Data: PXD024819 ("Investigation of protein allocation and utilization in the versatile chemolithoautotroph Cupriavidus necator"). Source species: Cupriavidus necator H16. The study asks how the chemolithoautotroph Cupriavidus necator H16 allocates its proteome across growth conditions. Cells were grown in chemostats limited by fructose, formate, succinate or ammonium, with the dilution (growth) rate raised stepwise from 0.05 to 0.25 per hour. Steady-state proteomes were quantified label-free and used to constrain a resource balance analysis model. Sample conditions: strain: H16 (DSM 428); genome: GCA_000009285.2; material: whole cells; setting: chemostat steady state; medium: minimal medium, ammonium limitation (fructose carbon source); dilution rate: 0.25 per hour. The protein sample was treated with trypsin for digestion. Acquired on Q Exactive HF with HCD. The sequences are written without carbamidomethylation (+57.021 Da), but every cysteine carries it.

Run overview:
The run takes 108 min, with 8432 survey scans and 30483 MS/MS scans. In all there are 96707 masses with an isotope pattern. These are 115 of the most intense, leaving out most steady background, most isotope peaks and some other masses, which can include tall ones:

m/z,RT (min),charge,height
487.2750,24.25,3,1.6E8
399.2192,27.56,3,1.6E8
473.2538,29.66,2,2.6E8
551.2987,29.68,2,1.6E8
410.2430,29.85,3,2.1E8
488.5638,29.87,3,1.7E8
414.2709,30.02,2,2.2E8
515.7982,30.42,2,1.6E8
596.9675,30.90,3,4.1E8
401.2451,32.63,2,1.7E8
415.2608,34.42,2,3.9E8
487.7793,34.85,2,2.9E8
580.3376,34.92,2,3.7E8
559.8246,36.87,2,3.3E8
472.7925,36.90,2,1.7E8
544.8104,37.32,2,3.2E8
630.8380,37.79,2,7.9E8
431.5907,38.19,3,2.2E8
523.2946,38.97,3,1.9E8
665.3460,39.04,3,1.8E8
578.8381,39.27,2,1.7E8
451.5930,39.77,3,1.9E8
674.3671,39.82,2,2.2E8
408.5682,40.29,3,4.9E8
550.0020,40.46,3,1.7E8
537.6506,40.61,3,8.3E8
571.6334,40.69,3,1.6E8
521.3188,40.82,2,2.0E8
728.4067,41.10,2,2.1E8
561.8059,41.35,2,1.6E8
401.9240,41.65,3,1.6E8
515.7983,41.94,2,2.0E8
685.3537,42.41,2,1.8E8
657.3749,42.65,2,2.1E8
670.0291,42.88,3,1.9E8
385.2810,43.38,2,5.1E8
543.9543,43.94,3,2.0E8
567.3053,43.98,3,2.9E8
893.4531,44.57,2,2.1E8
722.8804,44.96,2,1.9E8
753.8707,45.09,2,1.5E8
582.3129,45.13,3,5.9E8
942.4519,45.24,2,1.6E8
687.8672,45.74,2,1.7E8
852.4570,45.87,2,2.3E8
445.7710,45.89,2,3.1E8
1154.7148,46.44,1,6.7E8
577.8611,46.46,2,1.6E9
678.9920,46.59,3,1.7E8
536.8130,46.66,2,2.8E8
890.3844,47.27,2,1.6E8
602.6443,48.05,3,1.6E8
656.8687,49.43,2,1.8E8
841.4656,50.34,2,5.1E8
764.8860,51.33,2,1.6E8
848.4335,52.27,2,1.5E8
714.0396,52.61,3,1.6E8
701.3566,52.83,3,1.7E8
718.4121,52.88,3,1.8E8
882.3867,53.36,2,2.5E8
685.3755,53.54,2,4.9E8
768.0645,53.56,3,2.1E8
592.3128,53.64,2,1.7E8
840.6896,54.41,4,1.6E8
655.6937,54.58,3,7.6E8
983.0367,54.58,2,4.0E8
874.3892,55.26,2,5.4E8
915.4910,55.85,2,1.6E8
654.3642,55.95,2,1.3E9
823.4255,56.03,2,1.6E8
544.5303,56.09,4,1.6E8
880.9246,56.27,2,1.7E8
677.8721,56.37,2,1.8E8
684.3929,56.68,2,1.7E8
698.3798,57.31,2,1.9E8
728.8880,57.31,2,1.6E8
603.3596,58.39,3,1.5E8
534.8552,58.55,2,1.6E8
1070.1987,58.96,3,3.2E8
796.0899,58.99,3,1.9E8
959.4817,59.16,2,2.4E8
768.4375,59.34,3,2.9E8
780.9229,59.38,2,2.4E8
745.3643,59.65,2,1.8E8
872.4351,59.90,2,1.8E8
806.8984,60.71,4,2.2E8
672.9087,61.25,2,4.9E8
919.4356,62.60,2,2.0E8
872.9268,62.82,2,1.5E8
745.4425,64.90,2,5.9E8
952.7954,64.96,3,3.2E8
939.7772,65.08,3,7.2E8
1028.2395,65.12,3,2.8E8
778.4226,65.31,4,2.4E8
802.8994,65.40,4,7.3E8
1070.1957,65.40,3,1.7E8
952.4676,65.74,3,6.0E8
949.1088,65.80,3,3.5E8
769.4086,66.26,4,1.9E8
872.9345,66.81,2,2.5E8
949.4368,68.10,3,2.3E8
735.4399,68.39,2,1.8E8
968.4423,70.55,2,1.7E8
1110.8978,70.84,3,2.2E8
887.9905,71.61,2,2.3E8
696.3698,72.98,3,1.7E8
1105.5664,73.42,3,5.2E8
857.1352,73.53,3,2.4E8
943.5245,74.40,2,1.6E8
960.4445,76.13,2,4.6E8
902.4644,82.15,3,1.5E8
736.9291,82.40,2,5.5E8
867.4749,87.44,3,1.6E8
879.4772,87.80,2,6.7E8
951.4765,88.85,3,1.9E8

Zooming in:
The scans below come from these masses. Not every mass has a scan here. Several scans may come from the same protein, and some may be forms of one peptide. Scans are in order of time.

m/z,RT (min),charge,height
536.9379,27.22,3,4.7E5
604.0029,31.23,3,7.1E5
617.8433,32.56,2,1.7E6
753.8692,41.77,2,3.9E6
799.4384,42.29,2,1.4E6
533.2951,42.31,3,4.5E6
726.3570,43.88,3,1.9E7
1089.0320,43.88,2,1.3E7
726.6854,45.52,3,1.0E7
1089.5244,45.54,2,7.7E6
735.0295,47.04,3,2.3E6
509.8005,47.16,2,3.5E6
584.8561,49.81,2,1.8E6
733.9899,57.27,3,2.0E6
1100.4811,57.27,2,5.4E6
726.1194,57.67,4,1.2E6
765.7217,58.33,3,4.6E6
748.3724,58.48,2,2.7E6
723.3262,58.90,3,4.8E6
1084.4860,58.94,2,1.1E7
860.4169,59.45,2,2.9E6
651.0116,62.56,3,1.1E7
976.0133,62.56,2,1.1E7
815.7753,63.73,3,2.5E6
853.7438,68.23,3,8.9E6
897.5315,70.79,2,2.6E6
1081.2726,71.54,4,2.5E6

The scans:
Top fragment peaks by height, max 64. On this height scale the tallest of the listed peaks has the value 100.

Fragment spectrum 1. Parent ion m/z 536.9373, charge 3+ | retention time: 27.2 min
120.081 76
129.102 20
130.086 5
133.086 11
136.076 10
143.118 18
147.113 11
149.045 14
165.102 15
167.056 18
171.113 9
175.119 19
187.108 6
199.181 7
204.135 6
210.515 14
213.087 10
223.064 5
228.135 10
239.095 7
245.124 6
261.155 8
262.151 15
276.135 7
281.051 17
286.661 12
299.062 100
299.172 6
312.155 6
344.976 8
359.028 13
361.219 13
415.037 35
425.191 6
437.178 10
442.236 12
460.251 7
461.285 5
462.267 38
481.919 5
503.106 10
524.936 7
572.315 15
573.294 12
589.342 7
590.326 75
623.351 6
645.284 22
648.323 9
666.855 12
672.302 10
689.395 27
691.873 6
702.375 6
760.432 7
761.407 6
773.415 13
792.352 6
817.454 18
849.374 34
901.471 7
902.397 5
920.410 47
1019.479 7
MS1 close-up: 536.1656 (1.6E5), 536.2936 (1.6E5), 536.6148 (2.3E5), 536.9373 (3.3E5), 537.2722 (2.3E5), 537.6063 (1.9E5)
Explained peaks:
immonium F: 120.081
int. AV-CO: 143.118
int. AV: 171.113
y1: 175.119
int. VS: 187.108
int. VQ: 228.135
y2-NH3: 245.124
y2: 262.151
int. FGA: 276.135
y5-H2O++: 286.661
int. AVQ: 299.172
y3: 361.219
b9++: 425.191
y4: 462.267
y5-H2O: 572.315
y5-NH3: 573.294
y5: 590.326
b7: 645.284
y6: 689.395
y7: 760.432
b8: 792.352
y8: 817.454
b9: 849.374
b10-H2O: 902.397
b10: 920.410
b11: 1019.479
Best candidate: KADSADGFGAVQTVSR
Est. probability: 99%
Source protein: Periplasmic chaperone PpiD (H16_A1499, Q0KBJ0)

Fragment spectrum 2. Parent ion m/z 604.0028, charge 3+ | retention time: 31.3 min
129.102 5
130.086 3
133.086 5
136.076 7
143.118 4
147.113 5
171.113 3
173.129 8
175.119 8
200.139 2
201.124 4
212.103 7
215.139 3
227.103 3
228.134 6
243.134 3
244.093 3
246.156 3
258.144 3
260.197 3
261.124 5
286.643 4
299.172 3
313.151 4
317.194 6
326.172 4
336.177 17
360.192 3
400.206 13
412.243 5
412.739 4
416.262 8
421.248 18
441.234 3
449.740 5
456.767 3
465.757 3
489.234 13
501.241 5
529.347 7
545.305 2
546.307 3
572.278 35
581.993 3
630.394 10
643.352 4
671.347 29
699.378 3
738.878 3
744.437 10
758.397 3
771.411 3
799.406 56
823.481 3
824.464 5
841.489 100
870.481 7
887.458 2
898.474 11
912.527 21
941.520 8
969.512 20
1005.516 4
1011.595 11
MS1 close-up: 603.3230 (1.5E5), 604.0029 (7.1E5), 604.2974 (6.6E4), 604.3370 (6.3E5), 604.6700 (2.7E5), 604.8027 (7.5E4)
Explained peaks:
int. AV-CO: 143.118
int. AV: 171.113
y1: 175.119
int. VQ-CO: 200.139
int. PN: 212.103
int. TL: 215.139
int. VQ: 228.134
y2: 246.156
b5++: 286.643
int. AVQ: 299.172
int. PNT: 313.151
y3: 317.194
b6++: 336.177
b7++: 400.206
y8-H2O++: 412.243
y8-NH3++: 412.739
y4: 416.262
y8++: 421.248
b8++: 449.740
y9++: 456.767
b4: 501.241
y5: 529.347
b5: 572.278
y6: 630.394
a6: 643.352
b6: 671.347
y7: 744.437
a7: 771.411
b7: 799.406
y8-H2O: 823.481
y8-NH3: 824.464
y8: 841.489
a8: 870.481
b8: 898.474
y9: 912.527
a9: 941.520
b9: 969.512
y10: 1011.595
Best candidate: RNTEAVQVAPNTLVAAR
Est. probability: 99%
Source protein: Periplasmic chaperone PpiD (H16_A1499, Q0KBJ0)

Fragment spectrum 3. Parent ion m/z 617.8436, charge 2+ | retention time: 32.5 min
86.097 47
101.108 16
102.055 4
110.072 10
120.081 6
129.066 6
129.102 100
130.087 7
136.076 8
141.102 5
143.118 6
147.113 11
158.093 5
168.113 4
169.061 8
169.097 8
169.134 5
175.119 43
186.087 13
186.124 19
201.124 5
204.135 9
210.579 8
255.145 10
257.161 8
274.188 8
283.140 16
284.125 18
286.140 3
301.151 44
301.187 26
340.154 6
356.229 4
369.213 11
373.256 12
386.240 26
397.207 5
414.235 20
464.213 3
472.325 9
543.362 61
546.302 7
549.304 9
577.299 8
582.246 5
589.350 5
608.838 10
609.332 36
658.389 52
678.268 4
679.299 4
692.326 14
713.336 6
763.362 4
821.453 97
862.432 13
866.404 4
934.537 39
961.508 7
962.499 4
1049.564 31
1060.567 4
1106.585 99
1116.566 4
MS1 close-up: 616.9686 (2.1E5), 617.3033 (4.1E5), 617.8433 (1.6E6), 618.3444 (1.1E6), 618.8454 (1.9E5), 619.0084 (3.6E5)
Explained peaks: none
Best candidate: unknown

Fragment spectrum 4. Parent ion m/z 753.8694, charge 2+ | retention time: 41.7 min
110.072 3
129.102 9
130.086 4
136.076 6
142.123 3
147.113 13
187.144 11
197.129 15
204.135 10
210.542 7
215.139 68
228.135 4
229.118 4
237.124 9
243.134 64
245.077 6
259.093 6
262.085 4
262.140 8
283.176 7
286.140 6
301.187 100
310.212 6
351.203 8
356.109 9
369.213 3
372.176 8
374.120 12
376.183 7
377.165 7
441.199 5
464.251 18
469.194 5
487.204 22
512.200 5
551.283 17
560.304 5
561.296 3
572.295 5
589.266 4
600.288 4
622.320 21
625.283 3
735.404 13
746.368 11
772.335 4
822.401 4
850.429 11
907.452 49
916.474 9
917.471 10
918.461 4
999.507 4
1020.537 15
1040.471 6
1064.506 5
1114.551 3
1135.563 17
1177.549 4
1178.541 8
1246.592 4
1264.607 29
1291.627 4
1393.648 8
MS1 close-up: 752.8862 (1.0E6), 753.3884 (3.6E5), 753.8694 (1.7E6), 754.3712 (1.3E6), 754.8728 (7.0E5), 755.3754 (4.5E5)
Explained peaks:
y1-H2O: 129.102
y1-NH3: 130.086
immonium Y: 136.076
y1: 147.113
y2: 204.135
a2: 215.139
int. DL: 229.118
b2: 243.134
int. ED: 245.077
int. EE: 259.093
y3-H2O: 283.176
int. DLG: 286.140
y3: 301.187
int. EED-H2O: 356.109
b3: 372.176
int. EED: 374.120
y4: 464.251
b4-H2O: 469.194
b4: 487.204
y5: 551.283
a5: 572.295
b5: 600.288
y6: 622.320
y7: 735.404
b7: 772.335
y8: 850.429
y9: 907.452
y10: 1020.537
y11: 1135.563
y12-H2O: 1246.592
y12: 1264.607
y13: 1393.648
Best candidate: IEEDLGDIASYPGK
Est. probability: 99%
Source protein: Enolase (eno, Q0KCE2)

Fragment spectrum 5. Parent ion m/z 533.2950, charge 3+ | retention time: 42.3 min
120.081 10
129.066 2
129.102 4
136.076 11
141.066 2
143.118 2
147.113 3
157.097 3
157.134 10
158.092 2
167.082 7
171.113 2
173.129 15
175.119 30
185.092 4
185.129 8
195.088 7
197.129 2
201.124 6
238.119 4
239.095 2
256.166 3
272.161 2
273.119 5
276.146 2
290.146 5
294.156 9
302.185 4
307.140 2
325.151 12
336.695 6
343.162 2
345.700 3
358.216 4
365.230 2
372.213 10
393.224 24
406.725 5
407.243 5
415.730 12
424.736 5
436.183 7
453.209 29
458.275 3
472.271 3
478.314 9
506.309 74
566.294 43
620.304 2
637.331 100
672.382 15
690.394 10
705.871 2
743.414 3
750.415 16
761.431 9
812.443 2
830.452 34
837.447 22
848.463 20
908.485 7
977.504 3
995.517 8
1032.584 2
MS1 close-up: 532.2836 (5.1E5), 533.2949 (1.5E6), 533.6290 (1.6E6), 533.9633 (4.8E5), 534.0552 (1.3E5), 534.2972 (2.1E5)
Explained peaks:
int. GV-CO: 129.102
immonium Y: 136.076
int. GV: 157.097
int. IA-CO: 157.134
y1-NH3: 158.092
int. PS-H2O: 167.082
int. SI-CO: 173.129
y1: 175.119
int. PS: 185.092
int. IA: 185.129
b2: 195.088
int. SI: 201.124
int. GVV: 256.166
int. ASI: 272.161
y2-NH3: 273.119
b3-H2O: 276.146
y2: 290.146
b3: 294.156
b6++: 302.185
b7-H2O++: 336.695
int. PSAS: 343.162
b7++: 345.700
a4: 365.230
b8-H2O++: 372.213
b4: 393.224
b9-H2O++: 415.730
b9++: 424.736
y3-NH3: 436.183
y3: 453.209
b10-H2O++: 472.271
a5: 478.314
b5: 506.309
y4: 566.294
y5-NH3: 620.304
y5: 637.331
b7-H2O: 672.382
b7: 690.394
b8-H2O: 743.414
y6: 750.415
b8: 761.431
b9-H2O: 830.452
y7: 837.447
b9: 848.463
y8: 908.485
y9-H2O: 977.504
y9: 995.517
b11: 1032.584
Best candidate: HGVVLPSASIALYDR
Est. probability: 99%
Source protein: Cupin domain-containing protein (E6A55_06095, A0AAE5ZJZ9)

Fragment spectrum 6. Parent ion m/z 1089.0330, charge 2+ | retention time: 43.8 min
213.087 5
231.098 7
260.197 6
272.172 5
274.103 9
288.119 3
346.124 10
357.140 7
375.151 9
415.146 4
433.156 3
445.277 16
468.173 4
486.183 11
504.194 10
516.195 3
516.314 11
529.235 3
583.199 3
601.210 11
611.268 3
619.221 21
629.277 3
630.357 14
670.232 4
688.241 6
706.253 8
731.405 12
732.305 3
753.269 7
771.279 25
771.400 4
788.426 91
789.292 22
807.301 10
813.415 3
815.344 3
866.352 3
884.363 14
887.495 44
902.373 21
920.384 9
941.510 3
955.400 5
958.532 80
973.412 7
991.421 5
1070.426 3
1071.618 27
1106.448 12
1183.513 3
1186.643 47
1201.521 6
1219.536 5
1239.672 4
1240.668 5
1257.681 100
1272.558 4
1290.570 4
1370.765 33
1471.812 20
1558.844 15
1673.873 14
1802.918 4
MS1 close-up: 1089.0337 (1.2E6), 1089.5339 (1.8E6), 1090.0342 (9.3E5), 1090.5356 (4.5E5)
Explained peaks:
int. ET-H2O: 213.087
int. ET: 231.098
y2: 260.197
b3: 274.103
int. GET: 288.119
int. TED: 346.124
b4-H2O: 357.140
b4: 375.151
int. TEDS: 433.156
y4: 445.277
b5-H2O: 486.183
b5: 504.194
y5: 516.314
b6-H2O: 601.210
b6: 619.221
y6: 630.357
b7-H2O: 688.241
b7: 706.253
y7: 731.405
y8-NH3: 771.400
y8: 788.426
b8-H2O: 789.292
b8: 807.301
y9: 887.495
b9-H2O: 902.373
b9: 920.384
y10-NH3: 941.510
y10: 958.532
b10-H2O: 973.412
b10: 991.421
y11: 1071.618
b11: 1106.448
y12: 1186.643
b12-H2O: 1201.521
b12: 1219.536
y13-H2O: 1239.672
y13-H2O isotope: 1240.668
y13: 1257.681
b13-H2O: 1272.558
b13: 1290.570
y14: 1370.765
y15: 1471.812
y16: 1558.844
y17: 1673.873
y18: 1802.918
Best candidate: SGETEDSTIADIAVGTNAGQIK
Est. probability: 99%
Source protein: Enolase (eno, Q0KCE2)

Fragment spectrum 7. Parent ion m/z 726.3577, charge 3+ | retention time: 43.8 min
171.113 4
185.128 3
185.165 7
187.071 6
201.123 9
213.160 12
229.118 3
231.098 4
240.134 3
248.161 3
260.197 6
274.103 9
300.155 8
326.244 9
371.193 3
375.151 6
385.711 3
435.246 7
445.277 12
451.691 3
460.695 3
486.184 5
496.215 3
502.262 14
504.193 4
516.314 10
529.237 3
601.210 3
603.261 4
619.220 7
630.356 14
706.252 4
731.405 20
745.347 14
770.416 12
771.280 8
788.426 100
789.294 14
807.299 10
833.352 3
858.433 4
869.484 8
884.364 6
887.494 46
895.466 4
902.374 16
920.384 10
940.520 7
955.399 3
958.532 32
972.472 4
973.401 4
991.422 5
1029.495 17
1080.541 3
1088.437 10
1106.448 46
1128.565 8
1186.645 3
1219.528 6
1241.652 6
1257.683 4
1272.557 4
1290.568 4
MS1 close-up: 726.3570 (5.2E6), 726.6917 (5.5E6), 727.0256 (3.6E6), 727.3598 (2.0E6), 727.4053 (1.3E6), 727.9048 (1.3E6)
Same neutral mass as scan 6, at another charge and at about the same time. Recurring here: that scan's y5, y6, y7, y8, y9, y10, y12 and y13.
Explained peaks:
int. AV: 171.113
int. IA: 185.128
int. GE: 187.071
int. DI-CO: 201.123
int. DI: 229.118
int. ET: 231.098
y2: 260.197
b3: 274.103
int. IAD: 300.155
int. ADIA: 371.193
b4: 375.151
y8-H2O++: 385.711
y9-H2O++: 435.246
y4: 445.277
b5-H2O: 486.184
b5: 504.193
y5: 516.314
b6-H2O: 601.210
b6: 619.220
y6: 630.356
b7: 706.252
y7: 731.405
y8-H2O: 770.416
y8: 788.426
b8-H2O: 789.294
b8: 807.299
y9-H2O: 869.484
y9: 887.494
b9-H2O: 902.374
b9: 920.384
y10-H2O: 940.520
y10: 958.532
b10: 991.422
b11-H2O: 1088.437
b11: 1106.448
y12: 1186.645
b12: 1219.528
y13: 1257.683
b13-H2O: 1272.557
b13: 1290.568
Best candidate: SGETEDSTIADIAVGTNAGQIK
Est. probability: 99%
Source protein: Enolase (eno, Q0KCE2)

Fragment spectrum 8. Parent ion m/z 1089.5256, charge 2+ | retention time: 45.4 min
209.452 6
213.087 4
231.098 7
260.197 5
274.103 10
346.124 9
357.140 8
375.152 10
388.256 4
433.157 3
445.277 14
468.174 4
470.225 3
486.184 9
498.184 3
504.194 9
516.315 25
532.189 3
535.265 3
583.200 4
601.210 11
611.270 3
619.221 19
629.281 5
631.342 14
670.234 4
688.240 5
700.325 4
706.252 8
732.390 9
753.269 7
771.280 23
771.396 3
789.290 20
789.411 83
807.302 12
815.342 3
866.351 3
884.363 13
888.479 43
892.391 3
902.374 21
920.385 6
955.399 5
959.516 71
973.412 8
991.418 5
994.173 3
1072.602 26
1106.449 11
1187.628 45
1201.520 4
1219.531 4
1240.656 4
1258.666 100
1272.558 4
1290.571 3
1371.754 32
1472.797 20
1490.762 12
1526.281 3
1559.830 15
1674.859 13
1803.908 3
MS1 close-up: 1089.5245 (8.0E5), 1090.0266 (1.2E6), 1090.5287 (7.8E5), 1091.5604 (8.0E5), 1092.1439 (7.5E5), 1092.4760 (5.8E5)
Against scan 6, the neutral mass is about 0.99 Da heavier. Recurring here: scan 6's b9, b10, b11, b12, b13, y2, y4 and y5. Moved by the same mass: scan 6's y6 to 631.342, y7 to 732.390, y8 to 789.411, y9 to 888.479, y10 to 959.516.
Explained peaks:
int. ET-H2O: 213.087
int. ET: 231.098
y2: 260.197
b3: 274.103
int. TED: 346.124
b4-H2O: 357.140
b4: 375.152
y3: 388.256
int. TEDS: 433.157
y4: 445.277
b5-H2O: 486.184
b5: 504.194
y5: 516.315
b6-H2O: 601.210
b6: 619.221
y6: 631.342
b7-H2O: 688.240
b7: 706.252
y7: 732.390
y8-H2O: 771.396
b8-H2O: 789.290
y8: 789.411
b8: 807.302
y9: 888.479
a9: 892.391
b9-H2O: 902.374
b9: 920.385
y10: 959.516
b10-H2O: 973.412
b10: 991.418
y11: 1072.602
b11: 1106.449
y12: 1187.628
b12-H2O: 1201.520
b12: 1219.531
y13-H2O: 1240.656
y13: 1258.666
b13-H2O: 1272.558
b13: 1290.571
y14: 1371.754
y15: 1472.797
y16: 1559.830
y17: 1674.859
y18: 1803.908
Best candidate: SGETEDSTIADIAVGTN[Deamidated]AGQIK
Est. probability: 99%
Source protein: Enolase (eno, Q0KCE2)

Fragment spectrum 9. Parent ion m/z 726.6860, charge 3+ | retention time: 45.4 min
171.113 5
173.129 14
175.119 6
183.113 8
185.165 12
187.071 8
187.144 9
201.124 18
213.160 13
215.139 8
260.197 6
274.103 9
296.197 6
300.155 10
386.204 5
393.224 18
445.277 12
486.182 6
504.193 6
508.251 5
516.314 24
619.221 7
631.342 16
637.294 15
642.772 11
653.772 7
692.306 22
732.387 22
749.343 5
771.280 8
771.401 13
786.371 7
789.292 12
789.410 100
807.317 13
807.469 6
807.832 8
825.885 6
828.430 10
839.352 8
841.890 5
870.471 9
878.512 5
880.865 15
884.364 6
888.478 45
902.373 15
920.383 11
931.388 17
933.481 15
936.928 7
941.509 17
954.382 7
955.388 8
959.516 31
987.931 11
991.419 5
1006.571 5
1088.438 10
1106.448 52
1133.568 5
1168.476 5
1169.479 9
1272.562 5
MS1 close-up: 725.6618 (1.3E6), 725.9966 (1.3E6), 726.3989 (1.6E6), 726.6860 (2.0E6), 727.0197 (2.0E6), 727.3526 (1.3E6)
Same neutral mass as scan 8, at another charge and at about the same time. Shared peaks include that scan's y2, y4, y5, y6, y7, y8, y9 and y10.
Explained peaks:
int. AV: 171.113
int. GE: 187.071
int. TI-CO: 187.144
int. TI: 215.139
y2: 260.197
b3: 274.103
int. IAD: 300.155
y8-H2O++: 386.204
y4: 445.277
b5-H2O: 486.182
b5: 504.193
y5: 516.314
b6: 619.221
y6: 631.342
y7: 732.387
y8-H2O: 771.401
b8-H2O: 789.292
y8: 789.410
y9-H2O: 870.471
y9: 888.478
b9-H2O: 902.373
b9: 920.383
y10-H2O: 941.509
y10: 959.516
b10: 991.419
b11-H2O: 1088.438
b11: 1106.448
b13-H2O: 1272.562
Best candidate: SGETEDSTIADIAVGTN[Deamidated]AGQIK
Est. probability: 99%
Source protein: Enolase (eno, Q0KCE2)

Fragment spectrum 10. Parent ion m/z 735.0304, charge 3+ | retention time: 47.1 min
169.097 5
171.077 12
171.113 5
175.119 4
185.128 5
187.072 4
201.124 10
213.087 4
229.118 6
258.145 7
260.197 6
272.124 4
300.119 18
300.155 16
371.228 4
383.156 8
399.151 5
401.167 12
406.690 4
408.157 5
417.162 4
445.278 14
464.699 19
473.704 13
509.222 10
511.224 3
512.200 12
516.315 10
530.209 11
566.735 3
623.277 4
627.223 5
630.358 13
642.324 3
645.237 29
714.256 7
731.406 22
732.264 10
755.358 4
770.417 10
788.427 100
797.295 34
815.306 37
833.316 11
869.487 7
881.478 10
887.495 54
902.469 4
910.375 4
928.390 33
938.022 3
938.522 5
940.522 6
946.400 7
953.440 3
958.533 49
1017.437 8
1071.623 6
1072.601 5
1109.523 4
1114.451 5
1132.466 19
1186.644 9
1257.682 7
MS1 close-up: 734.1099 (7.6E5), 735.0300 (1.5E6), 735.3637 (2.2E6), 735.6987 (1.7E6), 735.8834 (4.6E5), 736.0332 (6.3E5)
Relative to scan 6, the neutral mass is about 26.02 Da heavier. The peaks in common include that scan's y6, y7, y8, y9, y10, y11, y12 and y13. Shifted by that mass: that scan's b3 to 300.119, b4 to 401.167, b5 to 530.209, b6 to 645.237, b7 to 732.264.
Explained peaks:
b2: 171.077
int. AV: 171.113
int. IA: 185.128
int. GE: 187.072
int. DI-CO: 201.124
int. DI: 229.118
int. VGT: 258.145
y2: 260.197
a3: 272.124
b3: 300.119
int. IAD: 300.155
y3-NH3: 371.228
b4-H2O: 383.156
b4: 401.167
int. GETE: 417.162
y4: 445.278
b5-H2O: 512.200
y5: 516.315
b5: 530.209
b6-H2O: 627.223
y6: 630.358
b6: 645.237
b7-H2O: 714.256
y7: 731.406
b7: 732.264
y8-H2O: 770.417
y8: 788.427
b8-H2O: 815.306
b8: 833.316
y9-H2O: 869.487
y9: 887.495
b9-H2O: 928.390
y10-H2O: 940.522
b9: 946.400
y10: 958.533
b10: 1017.437
y11: 1071.623
b11-H2O: 1114.451
b11: 1132.466
y12: 1186.644
y13: 1257.682
Best candidate: [Delta:H(2)C(2)]-SGETEDSTIADIAVGTNAGQIK
Est. probability: 80%
Lower-ranked matches: something unlisted, probability 20%
Source protein: Enolase (eno, Q0KCE2), if the peptide is right

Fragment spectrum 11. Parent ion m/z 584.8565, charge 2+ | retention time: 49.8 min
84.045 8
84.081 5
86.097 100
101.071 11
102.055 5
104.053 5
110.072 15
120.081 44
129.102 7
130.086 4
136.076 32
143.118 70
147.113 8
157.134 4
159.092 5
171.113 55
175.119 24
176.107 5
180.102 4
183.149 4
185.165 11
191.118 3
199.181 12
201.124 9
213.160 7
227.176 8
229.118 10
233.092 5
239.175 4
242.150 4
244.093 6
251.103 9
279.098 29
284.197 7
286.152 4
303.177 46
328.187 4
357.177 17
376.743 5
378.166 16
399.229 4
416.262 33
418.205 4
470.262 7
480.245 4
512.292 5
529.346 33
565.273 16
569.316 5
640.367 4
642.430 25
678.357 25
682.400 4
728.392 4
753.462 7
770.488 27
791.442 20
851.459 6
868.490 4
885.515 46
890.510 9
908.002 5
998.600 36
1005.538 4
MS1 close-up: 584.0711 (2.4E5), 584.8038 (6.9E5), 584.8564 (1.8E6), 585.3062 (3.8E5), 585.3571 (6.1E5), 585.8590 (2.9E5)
Explained peaks:
immonium Q-NH3: 84.045
immonium L/I: 86.097
immonium Q: 101.071
a2: 143.118
b2: 171.113
y1: 175.119
int. VL-CO: 185.165
int. LI-CO: 199.181
int. LD-CO: 201.124
int. VL: 213.160
int. LI: 227.176
int. LD: 229.118
int. QL: 242.150
int. DQ: 244.093
b3: 284.197
y2-NH3: 286.152
y2: 303.177
int. VLD: 328.187
int. LDQ: 357.177
y3: 416.262
int. LDQL: 470.262
y4: 529.346
b6: 640.367
y5: 642.430
y6: 770.488
y7-NH3: 868.490
y7: 885.515
y8: 998.600
Best candidate: AVLDQLILQR
Est. probability: 99%
Source protein: Periplasmic chaperone PpiD (H16_A1499, Q0KBJ0)

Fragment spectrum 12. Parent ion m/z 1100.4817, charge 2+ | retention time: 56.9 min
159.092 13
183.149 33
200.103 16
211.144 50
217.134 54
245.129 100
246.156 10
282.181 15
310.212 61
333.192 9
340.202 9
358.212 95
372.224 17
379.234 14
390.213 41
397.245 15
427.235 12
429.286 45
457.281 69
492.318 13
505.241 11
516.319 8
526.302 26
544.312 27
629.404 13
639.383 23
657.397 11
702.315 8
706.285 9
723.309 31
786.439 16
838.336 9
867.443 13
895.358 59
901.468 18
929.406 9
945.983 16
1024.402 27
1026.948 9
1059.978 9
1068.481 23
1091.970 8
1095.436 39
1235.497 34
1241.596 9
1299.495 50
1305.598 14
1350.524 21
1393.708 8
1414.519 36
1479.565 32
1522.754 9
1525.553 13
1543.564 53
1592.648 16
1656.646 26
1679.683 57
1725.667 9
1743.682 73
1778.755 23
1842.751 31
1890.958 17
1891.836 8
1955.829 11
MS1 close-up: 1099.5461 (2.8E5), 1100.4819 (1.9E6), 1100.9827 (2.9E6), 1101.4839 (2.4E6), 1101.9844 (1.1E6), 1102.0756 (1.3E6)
Explained peaks:
immonium W: 159.092
int. PI-CO: 183.149
int. PI: 211.144
a2: 217.134
b2: 245.129
int. PIV: 310.212
y2: 333.192
b3-H2O: 340.202
b3: 358.212
y3: 390.213
int. PIVS: 397.245
a4: 429.286
b4: 457.281
y4: 505.241
a5: 516.319
b5-H2O: 526.302
b5: 544.312
a6: 629.404
b6-H2O: 639.383
b6: 657.397
y5-NH3: 706.285
y5: 723.309
b7: 786.439
y6: 838.336
y7: 895.358
b8: 901.468
y8: 1024.402
y18++: 1026.948
precursor-CH4SO++: 1068.481
precursor-NH3++: 1091.970
y9: 1095.436
y11-CH4SO: 1235.497
y11: 1299.495
b12: 1305.598
y12-CH4SO: 1350.524
y12: 1414.519
y13-CH4SO: 1479.565
y13-H2O: 1525.553
y13: 1543.564
y14-CH4SO: 1592.648
y14: 1656.646
y15-CH4SO: 1679.683
y15-H2O: 1725.667
y15: 1743.682
y16-CH4SO: 1778.755
y16: 1842.751
y17-CH4SO: 1891.836
y17: 1955.829
Best candidate: FPIVSIEDGM[Oxidation]AEGDW[Dioxidation]DGWK
Est. probability: 90%
Source protein: Enolase (eno, Q0KCE2)

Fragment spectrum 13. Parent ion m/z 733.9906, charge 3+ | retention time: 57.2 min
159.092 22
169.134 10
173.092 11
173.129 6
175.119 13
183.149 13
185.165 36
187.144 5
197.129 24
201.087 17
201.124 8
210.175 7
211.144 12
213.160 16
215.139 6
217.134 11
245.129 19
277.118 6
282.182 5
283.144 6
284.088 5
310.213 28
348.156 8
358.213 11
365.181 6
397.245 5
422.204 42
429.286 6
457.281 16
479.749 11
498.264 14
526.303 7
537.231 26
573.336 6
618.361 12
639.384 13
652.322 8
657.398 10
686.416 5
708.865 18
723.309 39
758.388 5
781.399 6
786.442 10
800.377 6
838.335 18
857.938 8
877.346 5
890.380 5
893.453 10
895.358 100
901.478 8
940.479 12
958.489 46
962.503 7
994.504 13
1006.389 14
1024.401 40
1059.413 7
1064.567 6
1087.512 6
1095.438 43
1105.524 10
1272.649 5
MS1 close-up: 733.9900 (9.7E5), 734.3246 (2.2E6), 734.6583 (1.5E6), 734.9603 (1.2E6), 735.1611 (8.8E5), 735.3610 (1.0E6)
The same neutral mass as scan 12, at another charge and at about the same time. A modification may sit on another residue here, which would move the fragments between the two sites. The peaks in common include that scan's b4, b6, b7, y5, y6, y7, y8 and y9.
Explained peaks:
immonium W: 159.092
int. AE-CO: 173.092
int. SI-CO: 173.129
int. PI-CO: 183.149
int. IV-CO: 185.165
int. AE: 201.087
int. SI: 201.124
int. PI: 211.144
int. IV: 213.160
a2: 217.134
b2: 245.129
int. PIV: 310.213
y2-NH3: 348.156
b3: 358.213
y2: 365.181
int. PIVS: 397.245
y3: 422.204
a4: 429.286
b4: 457.281
b5-H2O: 526.303
y4: 537.231
b6-H2O: 639.384
b6: 657.398
y5: 723.309
b7: 786.442
y6: 838.335
y7-H2O: 877.346
y7: 895.358
b9-H2O: 940.479
b9: 958.489
y8-H2O: 1006.389
y8: 1024.401
b10-H2O: 1087.512
y9: 1095.438
b10: 1105.524
Best candidate: FPIVSIEDGM[Oxidation]AEGDWDGW[Dioxidation]K
Est. probability: 90%
Source protein: Enolase (eno, Q0KCE2)

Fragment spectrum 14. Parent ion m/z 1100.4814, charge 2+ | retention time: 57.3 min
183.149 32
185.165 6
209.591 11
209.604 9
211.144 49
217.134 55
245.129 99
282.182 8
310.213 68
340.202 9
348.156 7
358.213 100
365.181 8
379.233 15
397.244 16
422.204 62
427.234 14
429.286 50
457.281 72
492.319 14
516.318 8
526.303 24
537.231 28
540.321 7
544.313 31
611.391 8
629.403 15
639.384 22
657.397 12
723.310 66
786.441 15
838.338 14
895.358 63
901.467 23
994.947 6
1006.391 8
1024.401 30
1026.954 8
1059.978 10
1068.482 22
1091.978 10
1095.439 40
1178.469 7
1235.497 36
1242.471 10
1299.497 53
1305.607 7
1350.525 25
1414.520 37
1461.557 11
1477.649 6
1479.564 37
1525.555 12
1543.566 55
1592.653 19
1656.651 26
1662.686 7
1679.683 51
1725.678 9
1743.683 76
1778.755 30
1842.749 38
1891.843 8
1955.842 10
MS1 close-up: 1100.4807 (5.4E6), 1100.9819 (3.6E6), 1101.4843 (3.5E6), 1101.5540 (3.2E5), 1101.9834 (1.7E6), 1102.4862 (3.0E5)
The same precursor as scan 12 and at about the same time. A modification may sit on another residue here, which would move the fragments between the two sites. Shared peaks include scan 12's y11, y12, y13, y14, y15, y16, y17 and y18++.
Explained peaks:
int. PI-CO: 183.149
int. PI: 211.144
a2: 217.134
b2: 245.129
int. PIV: 310.213
b3-H2O: 340.202
y2-NH3: 348.156
b3: 358.213
y2: 365.181
int. PIVS: 397.244
y3: 422.204
a4: 429.286
b4: 457.281
a5: 516.318
b5-H2O: 526.303
y4: 537.231
b5: 544.313
a6: 629.403
b6-H2O: 639.384
b6: 657.397
y5: 723.310
b7: 786.441
y6: 838.338
y7: 895.358
b8: 901.467
y18-CH4SO++: 994.947
y8-H2O: 1006.391
y8: 1024.401
y18++: 1026.954
precursor-CH4SO++: 1068.482
precursor-NH3++: 1091.978
y9: 1095.439
y10-CH4SO: 1178.469
y11-CH4SO: 1235.497
y10: 1242.471
y11: 1299.497
b12: 1305.607
y12-CH4SO: 1350.525
y12: 1414.520
b14: 1477.649
y13-CH4SO: 1479.564
y13-H2O: 1525.555
y13: 1543.566
y14-CH4SO: 1592.653
y14: 1656.651
y15-CH4SO: 1679.683
y15-H2O: 1725.678
y15: 1743.683
b16: 1778.755
y16: 1842.749
y17-CH4SO: 1891.843
y17: 1955.842
Best candidate: FPIVSIEDGM[Oxidation]AEGDWDGW[Dioxidation]K
Est. probability: 90%
Source protein: Enolase (eno, Q0KCE2)

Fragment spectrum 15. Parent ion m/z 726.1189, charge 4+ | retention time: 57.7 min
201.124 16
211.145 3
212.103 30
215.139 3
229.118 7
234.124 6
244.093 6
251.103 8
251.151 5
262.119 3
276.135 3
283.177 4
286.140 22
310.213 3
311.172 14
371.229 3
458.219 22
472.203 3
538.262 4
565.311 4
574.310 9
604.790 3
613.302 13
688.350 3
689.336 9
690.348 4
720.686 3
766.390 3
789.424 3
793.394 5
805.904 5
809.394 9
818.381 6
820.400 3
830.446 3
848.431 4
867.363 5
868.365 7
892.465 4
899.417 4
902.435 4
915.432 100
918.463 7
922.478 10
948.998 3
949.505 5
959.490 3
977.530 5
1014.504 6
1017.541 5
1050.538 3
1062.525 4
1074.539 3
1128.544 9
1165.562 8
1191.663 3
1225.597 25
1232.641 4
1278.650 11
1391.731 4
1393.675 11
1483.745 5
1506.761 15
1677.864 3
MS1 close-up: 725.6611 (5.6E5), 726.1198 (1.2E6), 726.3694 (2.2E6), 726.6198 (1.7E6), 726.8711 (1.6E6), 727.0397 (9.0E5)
Explained peaks:
int. ID-CO: 201.124
int. LP: 211.145
int. PN: 212.103
int. ID: 229.118
int. NF-CO: 234.124
int. DQ: 244.093
int. NF: 262.119
b3: 286.140
int. PNV: 311.172
y7++: 458.219
int. DIDQ: 472.203
y4: 574.310
y10-NH3++: 604.790
y10++: 613.302
y5: 689.336
y6: 818.381
y7: 915.432
y8: 1014.504
y9: 1128.544
y10: 1225.597
Best candidate: GIDIDQLPHVVNFDLPNVPEDYVHR
Est. probability: 90%
Source protein: ATP-dependent RNA helicase RhlE (rhlE1, Q0KE90)

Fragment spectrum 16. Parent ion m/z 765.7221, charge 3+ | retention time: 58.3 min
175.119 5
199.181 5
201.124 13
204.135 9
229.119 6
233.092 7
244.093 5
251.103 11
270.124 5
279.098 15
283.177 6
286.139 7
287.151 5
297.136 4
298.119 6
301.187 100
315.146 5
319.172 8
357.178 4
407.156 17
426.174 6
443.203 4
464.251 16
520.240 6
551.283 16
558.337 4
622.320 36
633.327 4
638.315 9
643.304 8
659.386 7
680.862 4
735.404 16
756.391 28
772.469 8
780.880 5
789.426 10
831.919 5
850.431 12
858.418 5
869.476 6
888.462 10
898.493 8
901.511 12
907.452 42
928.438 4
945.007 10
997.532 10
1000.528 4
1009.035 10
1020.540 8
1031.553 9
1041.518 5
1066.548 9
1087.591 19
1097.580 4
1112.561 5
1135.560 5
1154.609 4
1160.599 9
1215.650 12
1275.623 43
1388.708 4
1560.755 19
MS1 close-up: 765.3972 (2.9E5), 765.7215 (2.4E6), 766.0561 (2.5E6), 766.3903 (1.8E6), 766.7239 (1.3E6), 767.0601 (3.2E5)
Against scan 4, the neutral mass is about 788.42 Da heavier. The peaks in common include scan 4's y4, y5, y6, y7, y8, y9, y10 and y11. Moved by the same mass: that scan's b2 to 1031.553 (b8 here), b3 to 1160.599 (b9 here), b4 to 1275.623 (b10 here), b5 to 1388.708 (b11 here), b7 to 1560.755 (b13 here).
Explained peaks:
int. DL-CO: 201.124
y2: 204.135
int. DL: 229.119
int. N[Deamidated]Q: 244.093
a2: 251.103
b2: 279.098
y3-H2O: 283.177
int. DLG: 286.139
y3: 301.187
int. N[Deamidated]QL: 357.178
b3: 407.156
y4: 464.251
b4: 520.240
y5: 551.283
y6: 622.320
b5: 633.327
b10++: 638.315
y7: 735.404
b13++: 780.880
b6: 789.426
y15++: 831.919
y8: 850.431
y16++: 888.462
y9: 907.452
y17++: 945.007
y18-NH3++: 1000.528
y18++: 1009.035
y10: 1020.540
b8: 1031.553
y19++: 1066.548
y11: 1135.560
b9: 1160.599
b10: 1275.623
b11: 1388.708
b13: 1560.755
Best candidate: YN[Deamidated]QLLRIEEDLGDIASYPGK
Est. probability: 99%
Source protein: Enolase (eno, Q0KCE2)

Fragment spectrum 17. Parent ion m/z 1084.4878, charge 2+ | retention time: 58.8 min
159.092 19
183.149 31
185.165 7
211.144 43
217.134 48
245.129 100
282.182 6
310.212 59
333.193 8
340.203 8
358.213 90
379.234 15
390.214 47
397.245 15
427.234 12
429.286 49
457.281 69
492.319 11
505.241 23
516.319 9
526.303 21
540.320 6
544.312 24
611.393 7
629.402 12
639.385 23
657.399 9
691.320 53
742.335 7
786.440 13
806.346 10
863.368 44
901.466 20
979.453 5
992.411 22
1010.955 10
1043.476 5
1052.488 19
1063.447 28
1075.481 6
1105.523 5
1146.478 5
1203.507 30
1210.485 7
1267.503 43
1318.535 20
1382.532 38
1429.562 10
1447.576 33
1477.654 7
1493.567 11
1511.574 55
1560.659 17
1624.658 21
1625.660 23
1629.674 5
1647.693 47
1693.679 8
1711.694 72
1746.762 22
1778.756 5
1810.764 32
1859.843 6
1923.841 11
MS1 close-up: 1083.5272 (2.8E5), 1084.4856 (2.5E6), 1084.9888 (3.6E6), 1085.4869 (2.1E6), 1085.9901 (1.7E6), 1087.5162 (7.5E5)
Against scan 14, the neutral mass is about 31.99 Da lighter. Recurring here: scan 14's b3, b4, b5, b6, b7, b8, b14 and b16. Shifted by that mass: that scan's y2 to 333.193, y3 to 390.214, y4 to 505.241, y5 to 691.320, y6 to 806.346.
Explained peaks:
immonium W: 159.092
int. PI-CO: 183.149
int. PI: 211.144
a2: 217.134
b2: 245.129
int. PIV: 310.212
y2: 333.193
b3-H2O: 340.203
b3: 358.213
y3: 390.214
int. PIVS: 397.245
a4: 429.286
b4: 457.281
y4: 505.241
a5: 516.319
b5-H2O: 526.303
b5: 544.312
a6: 629.402
b6-H2O: 639.385
b6: 657.399
y5: 691.320
b7: 786.440
y6: 806.346
y7: 863.368
b8: 901.466
y8: 992.411
y18++: 1010.955
precursor-CH4SO++: 1052.488
y9: 1063.447
precursor-H2O++: 1075.481
b10: 1105.523
y10-CH4SO: 1146.478
y11-CH4SO: 1203.507
y10: 1210.485
y11: 1267.503
y12-CH4SO: 1318.535
y12: 1382.532
y13-CH4SO: 1447.576
b14: 1477.654
y13-H2O: 1493.567
y13: 1511.574
y14-CH4SO: 1560.659
y14: 1624.658
y14 isotope: 1625.660
y15-CH4SO: 1647.693
y15-H2O: 1693.679
y15: 1711.694
y16-CH4SO: 1746.762
b16: 1778.756
y16: 1810.764
y17-CH4SO: 1859.843
y17: 1923.841
Best candidate: FPIVSIEDGM[Oxidation]AEGDWDGWK
Est. probability: 99%
Source protein: Enolase (eno, Q0KCE2)

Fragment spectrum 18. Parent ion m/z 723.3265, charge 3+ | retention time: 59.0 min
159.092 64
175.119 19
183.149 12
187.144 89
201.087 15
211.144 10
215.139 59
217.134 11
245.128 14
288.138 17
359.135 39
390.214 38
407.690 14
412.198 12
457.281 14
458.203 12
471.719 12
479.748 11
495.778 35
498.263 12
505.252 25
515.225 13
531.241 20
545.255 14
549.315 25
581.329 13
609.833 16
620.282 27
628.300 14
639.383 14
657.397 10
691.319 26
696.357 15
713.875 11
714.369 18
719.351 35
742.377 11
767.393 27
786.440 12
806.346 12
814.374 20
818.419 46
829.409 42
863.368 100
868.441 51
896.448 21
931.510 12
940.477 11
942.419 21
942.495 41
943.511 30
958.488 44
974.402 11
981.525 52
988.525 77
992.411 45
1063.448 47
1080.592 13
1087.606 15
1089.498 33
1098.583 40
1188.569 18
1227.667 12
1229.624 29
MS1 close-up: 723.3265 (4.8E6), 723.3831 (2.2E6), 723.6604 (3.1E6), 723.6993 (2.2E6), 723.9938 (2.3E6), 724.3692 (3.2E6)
The same neutral mass as scan 17, in a different charge state and at about the same time. The peaks in common include that scan's b6, b7, y3, y5, y6, y7, y8 and y9.
Explained peaks:
immonium W: 159.092
a2: 217.134
b2: 245.128
int. GDW: 359.135
y3: 390.214
b4: 457.281
b6-H2O: 639.383
b6: 657.397
y5: 691.319
b7: 786.440
y6: 806.346
y7: 863.368
b9-H2O: 940.477
b9: 958.488
y8-H2O: 974.402
y8: 992.411
y9: 1063.448
Best candidate: FPIVSIEDGM[Oxidation]AEGDWDGWK
Est. probability: 99%
Source protein: Enolase (eno, Q0KCE2)
Probably co-isolated: TLMGVISFYDVAK [z=2] - b2 215.139, y6 742.377, y7 829.409, y8 942.495, y10 1098.583, y11 1229.624

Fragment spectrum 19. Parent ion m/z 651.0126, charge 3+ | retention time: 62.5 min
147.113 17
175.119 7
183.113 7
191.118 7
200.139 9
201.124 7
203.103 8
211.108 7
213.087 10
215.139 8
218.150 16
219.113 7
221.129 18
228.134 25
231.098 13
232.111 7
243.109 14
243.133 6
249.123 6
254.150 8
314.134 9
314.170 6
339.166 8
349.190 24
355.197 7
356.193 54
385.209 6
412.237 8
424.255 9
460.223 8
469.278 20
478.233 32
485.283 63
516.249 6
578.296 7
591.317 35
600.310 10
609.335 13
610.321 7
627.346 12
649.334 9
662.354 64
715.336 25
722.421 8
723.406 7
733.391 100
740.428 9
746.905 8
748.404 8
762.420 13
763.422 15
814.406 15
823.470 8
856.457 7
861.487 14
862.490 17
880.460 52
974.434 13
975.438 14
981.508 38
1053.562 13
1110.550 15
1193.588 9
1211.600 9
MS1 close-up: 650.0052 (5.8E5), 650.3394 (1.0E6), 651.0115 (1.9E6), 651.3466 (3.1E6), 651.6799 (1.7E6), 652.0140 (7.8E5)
Explained peaks:
y1: 147.113
int. FA-CO: 191.118
a2: 200.139
y2-NH3: 201.124
int. TE-CO: 203.103
b2-NH3: 211.108
int. TE-H2O: 213.087
int. TL: 215.139
y2: 218.150
int. FA: 219.113
int. TF-CO: 221.129
b2: 228.134
int. TE: 231.098
int. NQ: 243.109
int. IE: 243.133
int. TF: 249.123
int. AIE: 314.170
b3-NH3: 339.166
y3: 349.190
b3: 356.193
int. AAIE: 385.209
y4-H2O: 460.223
b4: 469.278
y4: 478.233
y5: 591.317
b6-H2O: 609.335
b6-NH3: 610.321
b6: 627.346
y6: 662.354
b7-H2O: 722.421
b7-NH3: 723.406
y7: 733.391
b7: 740.428
b8-H2O: 823.470
y8: 880.460
y9: 981.508
b10-H2O: 1053.562
y10: 1110.550
y11-H2O: 1193.588
y11: 1211.600
Best candidate: INQIGTLTETFAAIEMAK
Est. probability: 99%
Source protein: Enolase (eno, Q0KCE2)

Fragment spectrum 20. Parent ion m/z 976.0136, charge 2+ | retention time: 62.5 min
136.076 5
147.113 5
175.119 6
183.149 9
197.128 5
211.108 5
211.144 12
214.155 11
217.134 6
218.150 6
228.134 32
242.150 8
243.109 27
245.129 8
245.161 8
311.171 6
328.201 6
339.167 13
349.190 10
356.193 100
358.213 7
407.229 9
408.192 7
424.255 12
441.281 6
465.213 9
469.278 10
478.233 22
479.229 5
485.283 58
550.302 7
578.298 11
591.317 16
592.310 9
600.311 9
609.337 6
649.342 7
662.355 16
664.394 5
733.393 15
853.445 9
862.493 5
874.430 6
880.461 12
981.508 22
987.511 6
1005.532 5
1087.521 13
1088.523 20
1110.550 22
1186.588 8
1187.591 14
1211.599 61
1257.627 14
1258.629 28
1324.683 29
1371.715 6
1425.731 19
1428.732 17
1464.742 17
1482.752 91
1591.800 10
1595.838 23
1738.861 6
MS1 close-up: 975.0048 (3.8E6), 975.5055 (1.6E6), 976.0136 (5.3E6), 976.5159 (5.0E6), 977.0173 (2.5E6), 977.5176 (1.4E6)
The same neutral mass as scan 19, at another charge and at about the same time. Recurring here: that scan's y4, y5, y6, y7, y8, y9, y10 and y11.
Explained peaks:
y1: 147.113
b2-NH3: 211.108
int. QI-CO: 214.155
y2: 218.150
b2: 228.134
int. QI: 242.150
int. NQ: 243.109
a3: 328.201
b3-NH3: 339.167
y3: 349.190
b3: 356.193
a4: 441.281
b4: 469.278
y4: 478.233
y5: 591.317
b6-H2O: 609.337
y6: 662.355
y7: 733.393
y16-H2O++: 853.445
y8: 880.461
y9: 981.508
y10: 1110.550
y11: 1211.599
y12: 1324.683
y13: 1425.731
y14-H2O: 1464.742
y14: 1482.752
y15: 1595.838
Best candidate: INQIGTLTETFAAIEMAK
Est. probability: 99%
Source protein: Enolase (eno, Q0KCE2)

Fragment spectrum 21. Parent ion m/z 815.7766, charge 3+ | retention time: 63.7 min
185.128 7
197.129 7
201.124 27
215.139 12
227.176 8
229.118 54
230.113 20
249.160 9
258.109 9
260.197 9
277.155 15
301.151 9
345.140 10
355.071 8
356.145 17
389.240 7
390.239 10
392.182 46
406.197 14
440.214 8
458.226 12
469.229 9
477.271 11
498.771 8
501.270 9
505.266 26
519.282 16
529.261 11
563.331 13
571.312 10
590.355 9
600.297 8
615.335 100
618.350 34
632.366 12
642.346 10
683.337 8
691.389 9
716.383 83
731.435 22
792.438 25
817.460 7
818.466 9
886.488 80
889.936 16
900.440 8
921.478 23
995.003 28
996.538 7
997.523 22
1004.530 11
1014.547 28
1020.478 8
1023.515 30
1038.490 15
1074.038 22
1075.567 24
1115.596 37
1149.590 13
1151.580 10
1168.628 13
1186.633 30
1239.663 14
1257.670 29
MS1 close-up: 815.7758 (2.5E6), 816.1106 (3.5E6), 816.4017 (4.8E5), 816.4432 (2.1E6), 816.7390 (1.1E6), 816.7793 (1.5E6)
Explained peaks:
int. AL: 185.128
a2: 201.124
int. LL: 227.176
b2: 229.118
int. TQ: 230.113
int. YL-CO: 249.160
int. GEA: 258.109
y2: 260.197
int. YL: 277.155
int. ATQ: 301.151
int. SGEA: 345.140
int. PEE: 356.145
y3: 389.240
int. YLL: 390.239
b3: 392.182
int. EYL: 406.197
int. PEEL: 469.229
a4: 477.271
y9-H2O++: 498.771
b4: 505.266
int. EYLL: 519.282
a5: 590.355
y5: 615.335
b5: 618.350
y6: 716.383
b6: 731.435
b7: 818.466
y8: 886.488
y9-H2O: 996.538
y9-NH3: 997.523
b9: 1004.530
y9: 1014.547
b10: 1075.567
y10: 1115.596
y11-H2O: 1168.628
y11: 1186.633
y12-H2O: 1239.663
y12: 1257.670
Best candidate: VEYLLLSGEALAATQAVTPEELK
Est. probability: 99%
Source protein: Periplasmic chaperone PpiD (H16_A1499, Q0KBJ0)

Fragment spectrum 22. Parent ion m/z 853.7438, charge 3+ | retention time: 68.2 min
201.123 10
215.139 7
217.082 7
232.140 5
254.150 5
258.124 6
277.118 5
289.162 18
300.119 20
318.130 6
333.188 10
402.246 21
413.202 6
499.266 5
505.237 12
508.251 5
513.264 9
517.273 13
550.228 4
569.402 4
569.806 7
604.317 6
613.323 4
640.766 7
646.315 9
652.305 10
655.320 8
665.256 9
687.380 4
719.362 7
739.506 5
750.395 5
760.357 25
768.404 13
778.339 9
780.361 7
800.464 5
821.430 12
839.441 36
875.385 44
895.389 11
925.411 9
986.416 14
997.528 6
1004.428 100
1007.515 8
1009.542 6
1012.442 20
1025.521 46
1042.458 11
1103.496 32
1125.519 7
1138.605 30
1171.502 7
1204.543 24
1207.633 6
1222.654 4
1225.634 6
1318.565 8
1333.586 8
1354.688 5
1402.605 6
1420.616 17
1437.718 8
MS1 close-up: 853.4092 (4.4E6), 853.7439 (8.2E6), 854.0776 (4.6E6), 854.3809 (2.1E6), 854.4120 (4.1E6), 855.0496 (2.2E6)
Explained peaks:
int. LS: 201.123
a2: 215.139
int. SE: 217.082
y2: 232.140
int. AW: 258.124
y3: 289.162
int. SET-H2O: 300.119
int. SET: 318.130
y4: 402.246
y5-H2O: 499.266
b5: 508.251
b9++: 513.264
y5: 517.273
b10++: 569.806
b11-H2O++: 604.317
b11++: 613.323
y6: 646.315
b6: 655.320
b13-H2O++: 719.362
b7-H2O: 750.395
y7: 760.357
b7: 768.404
b8-H2O: 821.430
b8: 839.441
y8: 875.385
y9-H2O: 986.416
a9: 997.528
y9: 1004.428
b9-H2O: 1007.515
b9: 1025.521
y10: 1103.496
b10: 1138.605
y11: 1204.543
b11-H2O: 1207.633
b11: 1225.634
y12: 1333.586
b12: 1354.688
y13-H2O: 1402.605
y13: 1420.616
b13-H2O: 1437.718
Best candidate: ELAGHFLAWLSETVEDNEDLGGR selected as M+1
Est. probability: 99%
Source protein: Cupin domain-containing protein (E6A55_06095, A0AAE5ZJZ9)

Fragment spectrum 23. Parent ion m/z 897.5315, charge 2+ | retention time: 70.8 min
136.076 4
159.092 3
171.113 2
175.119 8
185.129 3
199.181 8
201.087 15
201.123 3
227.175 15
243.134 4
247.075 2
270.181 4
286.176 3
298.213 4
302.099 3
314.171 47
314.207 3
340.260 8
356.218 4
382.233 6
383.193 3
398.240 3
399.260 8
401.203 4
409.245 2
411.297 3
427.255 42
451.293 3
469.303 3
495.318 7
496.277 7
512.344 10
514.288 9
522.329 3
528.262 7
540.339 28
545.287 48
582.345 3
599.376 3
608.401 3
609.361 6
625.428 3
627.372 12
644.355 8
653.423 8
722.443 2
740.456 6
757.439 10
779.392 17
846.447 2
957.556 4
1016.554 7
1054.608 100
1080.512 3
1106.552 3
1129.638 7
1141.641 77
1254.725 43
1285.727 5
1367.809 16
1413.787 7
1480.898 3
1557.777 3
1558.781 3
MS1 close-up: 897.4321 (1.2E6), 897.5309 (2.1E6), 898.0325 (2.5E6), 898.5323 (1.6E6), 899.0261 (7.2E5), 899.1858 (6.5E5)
Explained peaks:
y1: 175.119
int. IL-CO: 199.181
b2: 201.087
int. LS: 201.123
int. IL: 227.175
int. EI: 243.134
a3: 286.176
b3: 314.171
int. LLS: 314.207
int. ILL: 340.260
int. EIL: 356.218
a4: 399.260
b4-H2O: 409.245
b4: 427.255
int. EILL: 469.303
a5: 512.344
b5-H2O: 522.329
y4-NH3: 528.262
b5: 540.339
y4: 545.287
a6: 625.428
y5: 644.355
b6: 653.423
b7-H2O: 722.443
b7: 740.456
y6: 757.439
y8: 957.556
y9: 1054.608
y10: 1141.641
y11: 1254.725
y12: 1367.809
y13: 1480.898
Best candidate: AEILLLSPSILVPCLR
Est. probability: 99%
Source protein: Glutathione S-transferase (H16_A2861, Q0K7T3)
Probably co-isolated: LGVIGAGVIGLELGSVWR [z=2] - b2 171.113, b3 270.181, y7 846.447, y9 1016.554, y10 1129.638, y12 1285.727, y14 1413.787

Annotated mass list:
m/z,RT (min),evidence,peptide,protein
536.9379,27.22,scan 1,KADSADGFGAVQTVSR,Periplasmic chaperone PpiD (Q0KBJ0)
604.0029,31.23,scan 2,RNTEAVQVAPNTLVAAR,Periplasmic chaperone PpiD (Q0KBJ0)
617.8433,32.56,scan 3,unknown,-
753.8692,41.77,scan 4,IEEDLGDIASYPGK,eno
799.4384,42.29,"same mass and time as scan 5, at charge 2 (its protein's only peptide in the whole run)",HGVVLPSASIALYDR,Cupin domain-containing protein (A0AAE5ZJZ9) (rests on one peptide)
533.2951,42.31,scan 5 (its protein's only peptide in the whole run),HGVVLPSASIALYDR,Cupin domain-containing protein (A0AAE5ZJZ9) (rests on one peptide)
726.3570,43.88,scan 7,SGETEDSTIADIAVGTNAGQIK,eno
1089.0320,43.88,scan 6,SGETEDSTIADIAVGTNAGQIK,eno
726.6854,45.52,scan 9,SGETEDSTIADIAVGTN[Deamidated]AGQIK,eno
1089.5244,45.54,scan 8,SGETEDSTIADIAVGTN[Deamidated]AGQIK,eno
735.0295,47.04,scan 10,[Delta:H(2)C(2)]-SGETEDSTIADIAVGTNAGQIK (uncertain),"eno, if the peptide is right"
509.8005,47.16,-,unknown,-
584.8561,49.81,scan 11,AVLDQLILQR,Periplasmic chaperone PpiD (Q0KBJ0)
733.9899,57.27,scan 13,FPIVSIEDGM[Oxidation]AEGDWDGW[Dioxidation]K,eno
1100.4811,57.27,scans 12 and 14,FPIVSIEDGM[Oxidation]AEGDW[Dioxidation]DGWK,eno
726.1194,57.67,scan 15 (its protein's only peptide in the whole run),GIDIDQLPHVVNFDLPNVPEDYVHR,rhlE1 (rests on one peptide)
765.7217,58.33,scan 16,YN[Deamidated]QLLRIEEDLGDIASYPGK,eno
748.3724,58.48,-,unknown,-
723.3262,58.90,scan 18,FPIVSIEDGM[Oxidation]AEGDWDGWK,eno
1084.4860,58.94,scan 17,FPIVSIEDGM[Oxidation]AEGDWDGWK,eno
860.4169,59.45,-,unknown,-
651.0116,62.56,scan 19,INQIGTLTETFAAIEMAK,eno
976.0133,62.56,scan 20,INQIGTLTETFAAIEMAK,eno
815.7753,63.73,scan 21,VEYLLLSGEALAATQAVTPEELK,Periplasmic chaperone PpiD (Q0KBJ0)
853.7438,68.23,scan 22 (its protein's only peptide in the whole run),ELAGHFLAWLSETVEDNEDLGGR selected as M+1,Cupin domain-containing protein (A0AAE5ZJZ9) (rests on one peptide)
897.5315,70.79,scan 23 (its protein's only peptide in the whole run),AEILLLSPSILVPCLR,Glutathione S-transferase (Q0K7T3) (rests on one peptide)
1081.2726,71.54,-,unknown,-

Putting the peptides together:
- Scans 1, 2, 11 and 21: 4 peptides of Periplasmic chaperone PpiD (H16_A1499, Q0KBJ0). These scans cover residues 87-96, 235-257, 470-486 and 531-546 of its 644 residues.
- Scans 4, 6, 7, 8, 9, 12, 13, 14, 16, 17, 18, 19 and 20: 5 peptides of Enolase (eno, Q0KCE2). These scans cover residues 281-299, 340-357, 369-390 and 403-422 of its 429 residues. Scan 10 may belong here too.
- Scans 5 and 22: 2 peptides of Cupin domain-containing protein (E6A55_06095, A0AAE5ZJZ9). These scans cover residues 204-226 and 298-312 of its 374 residues.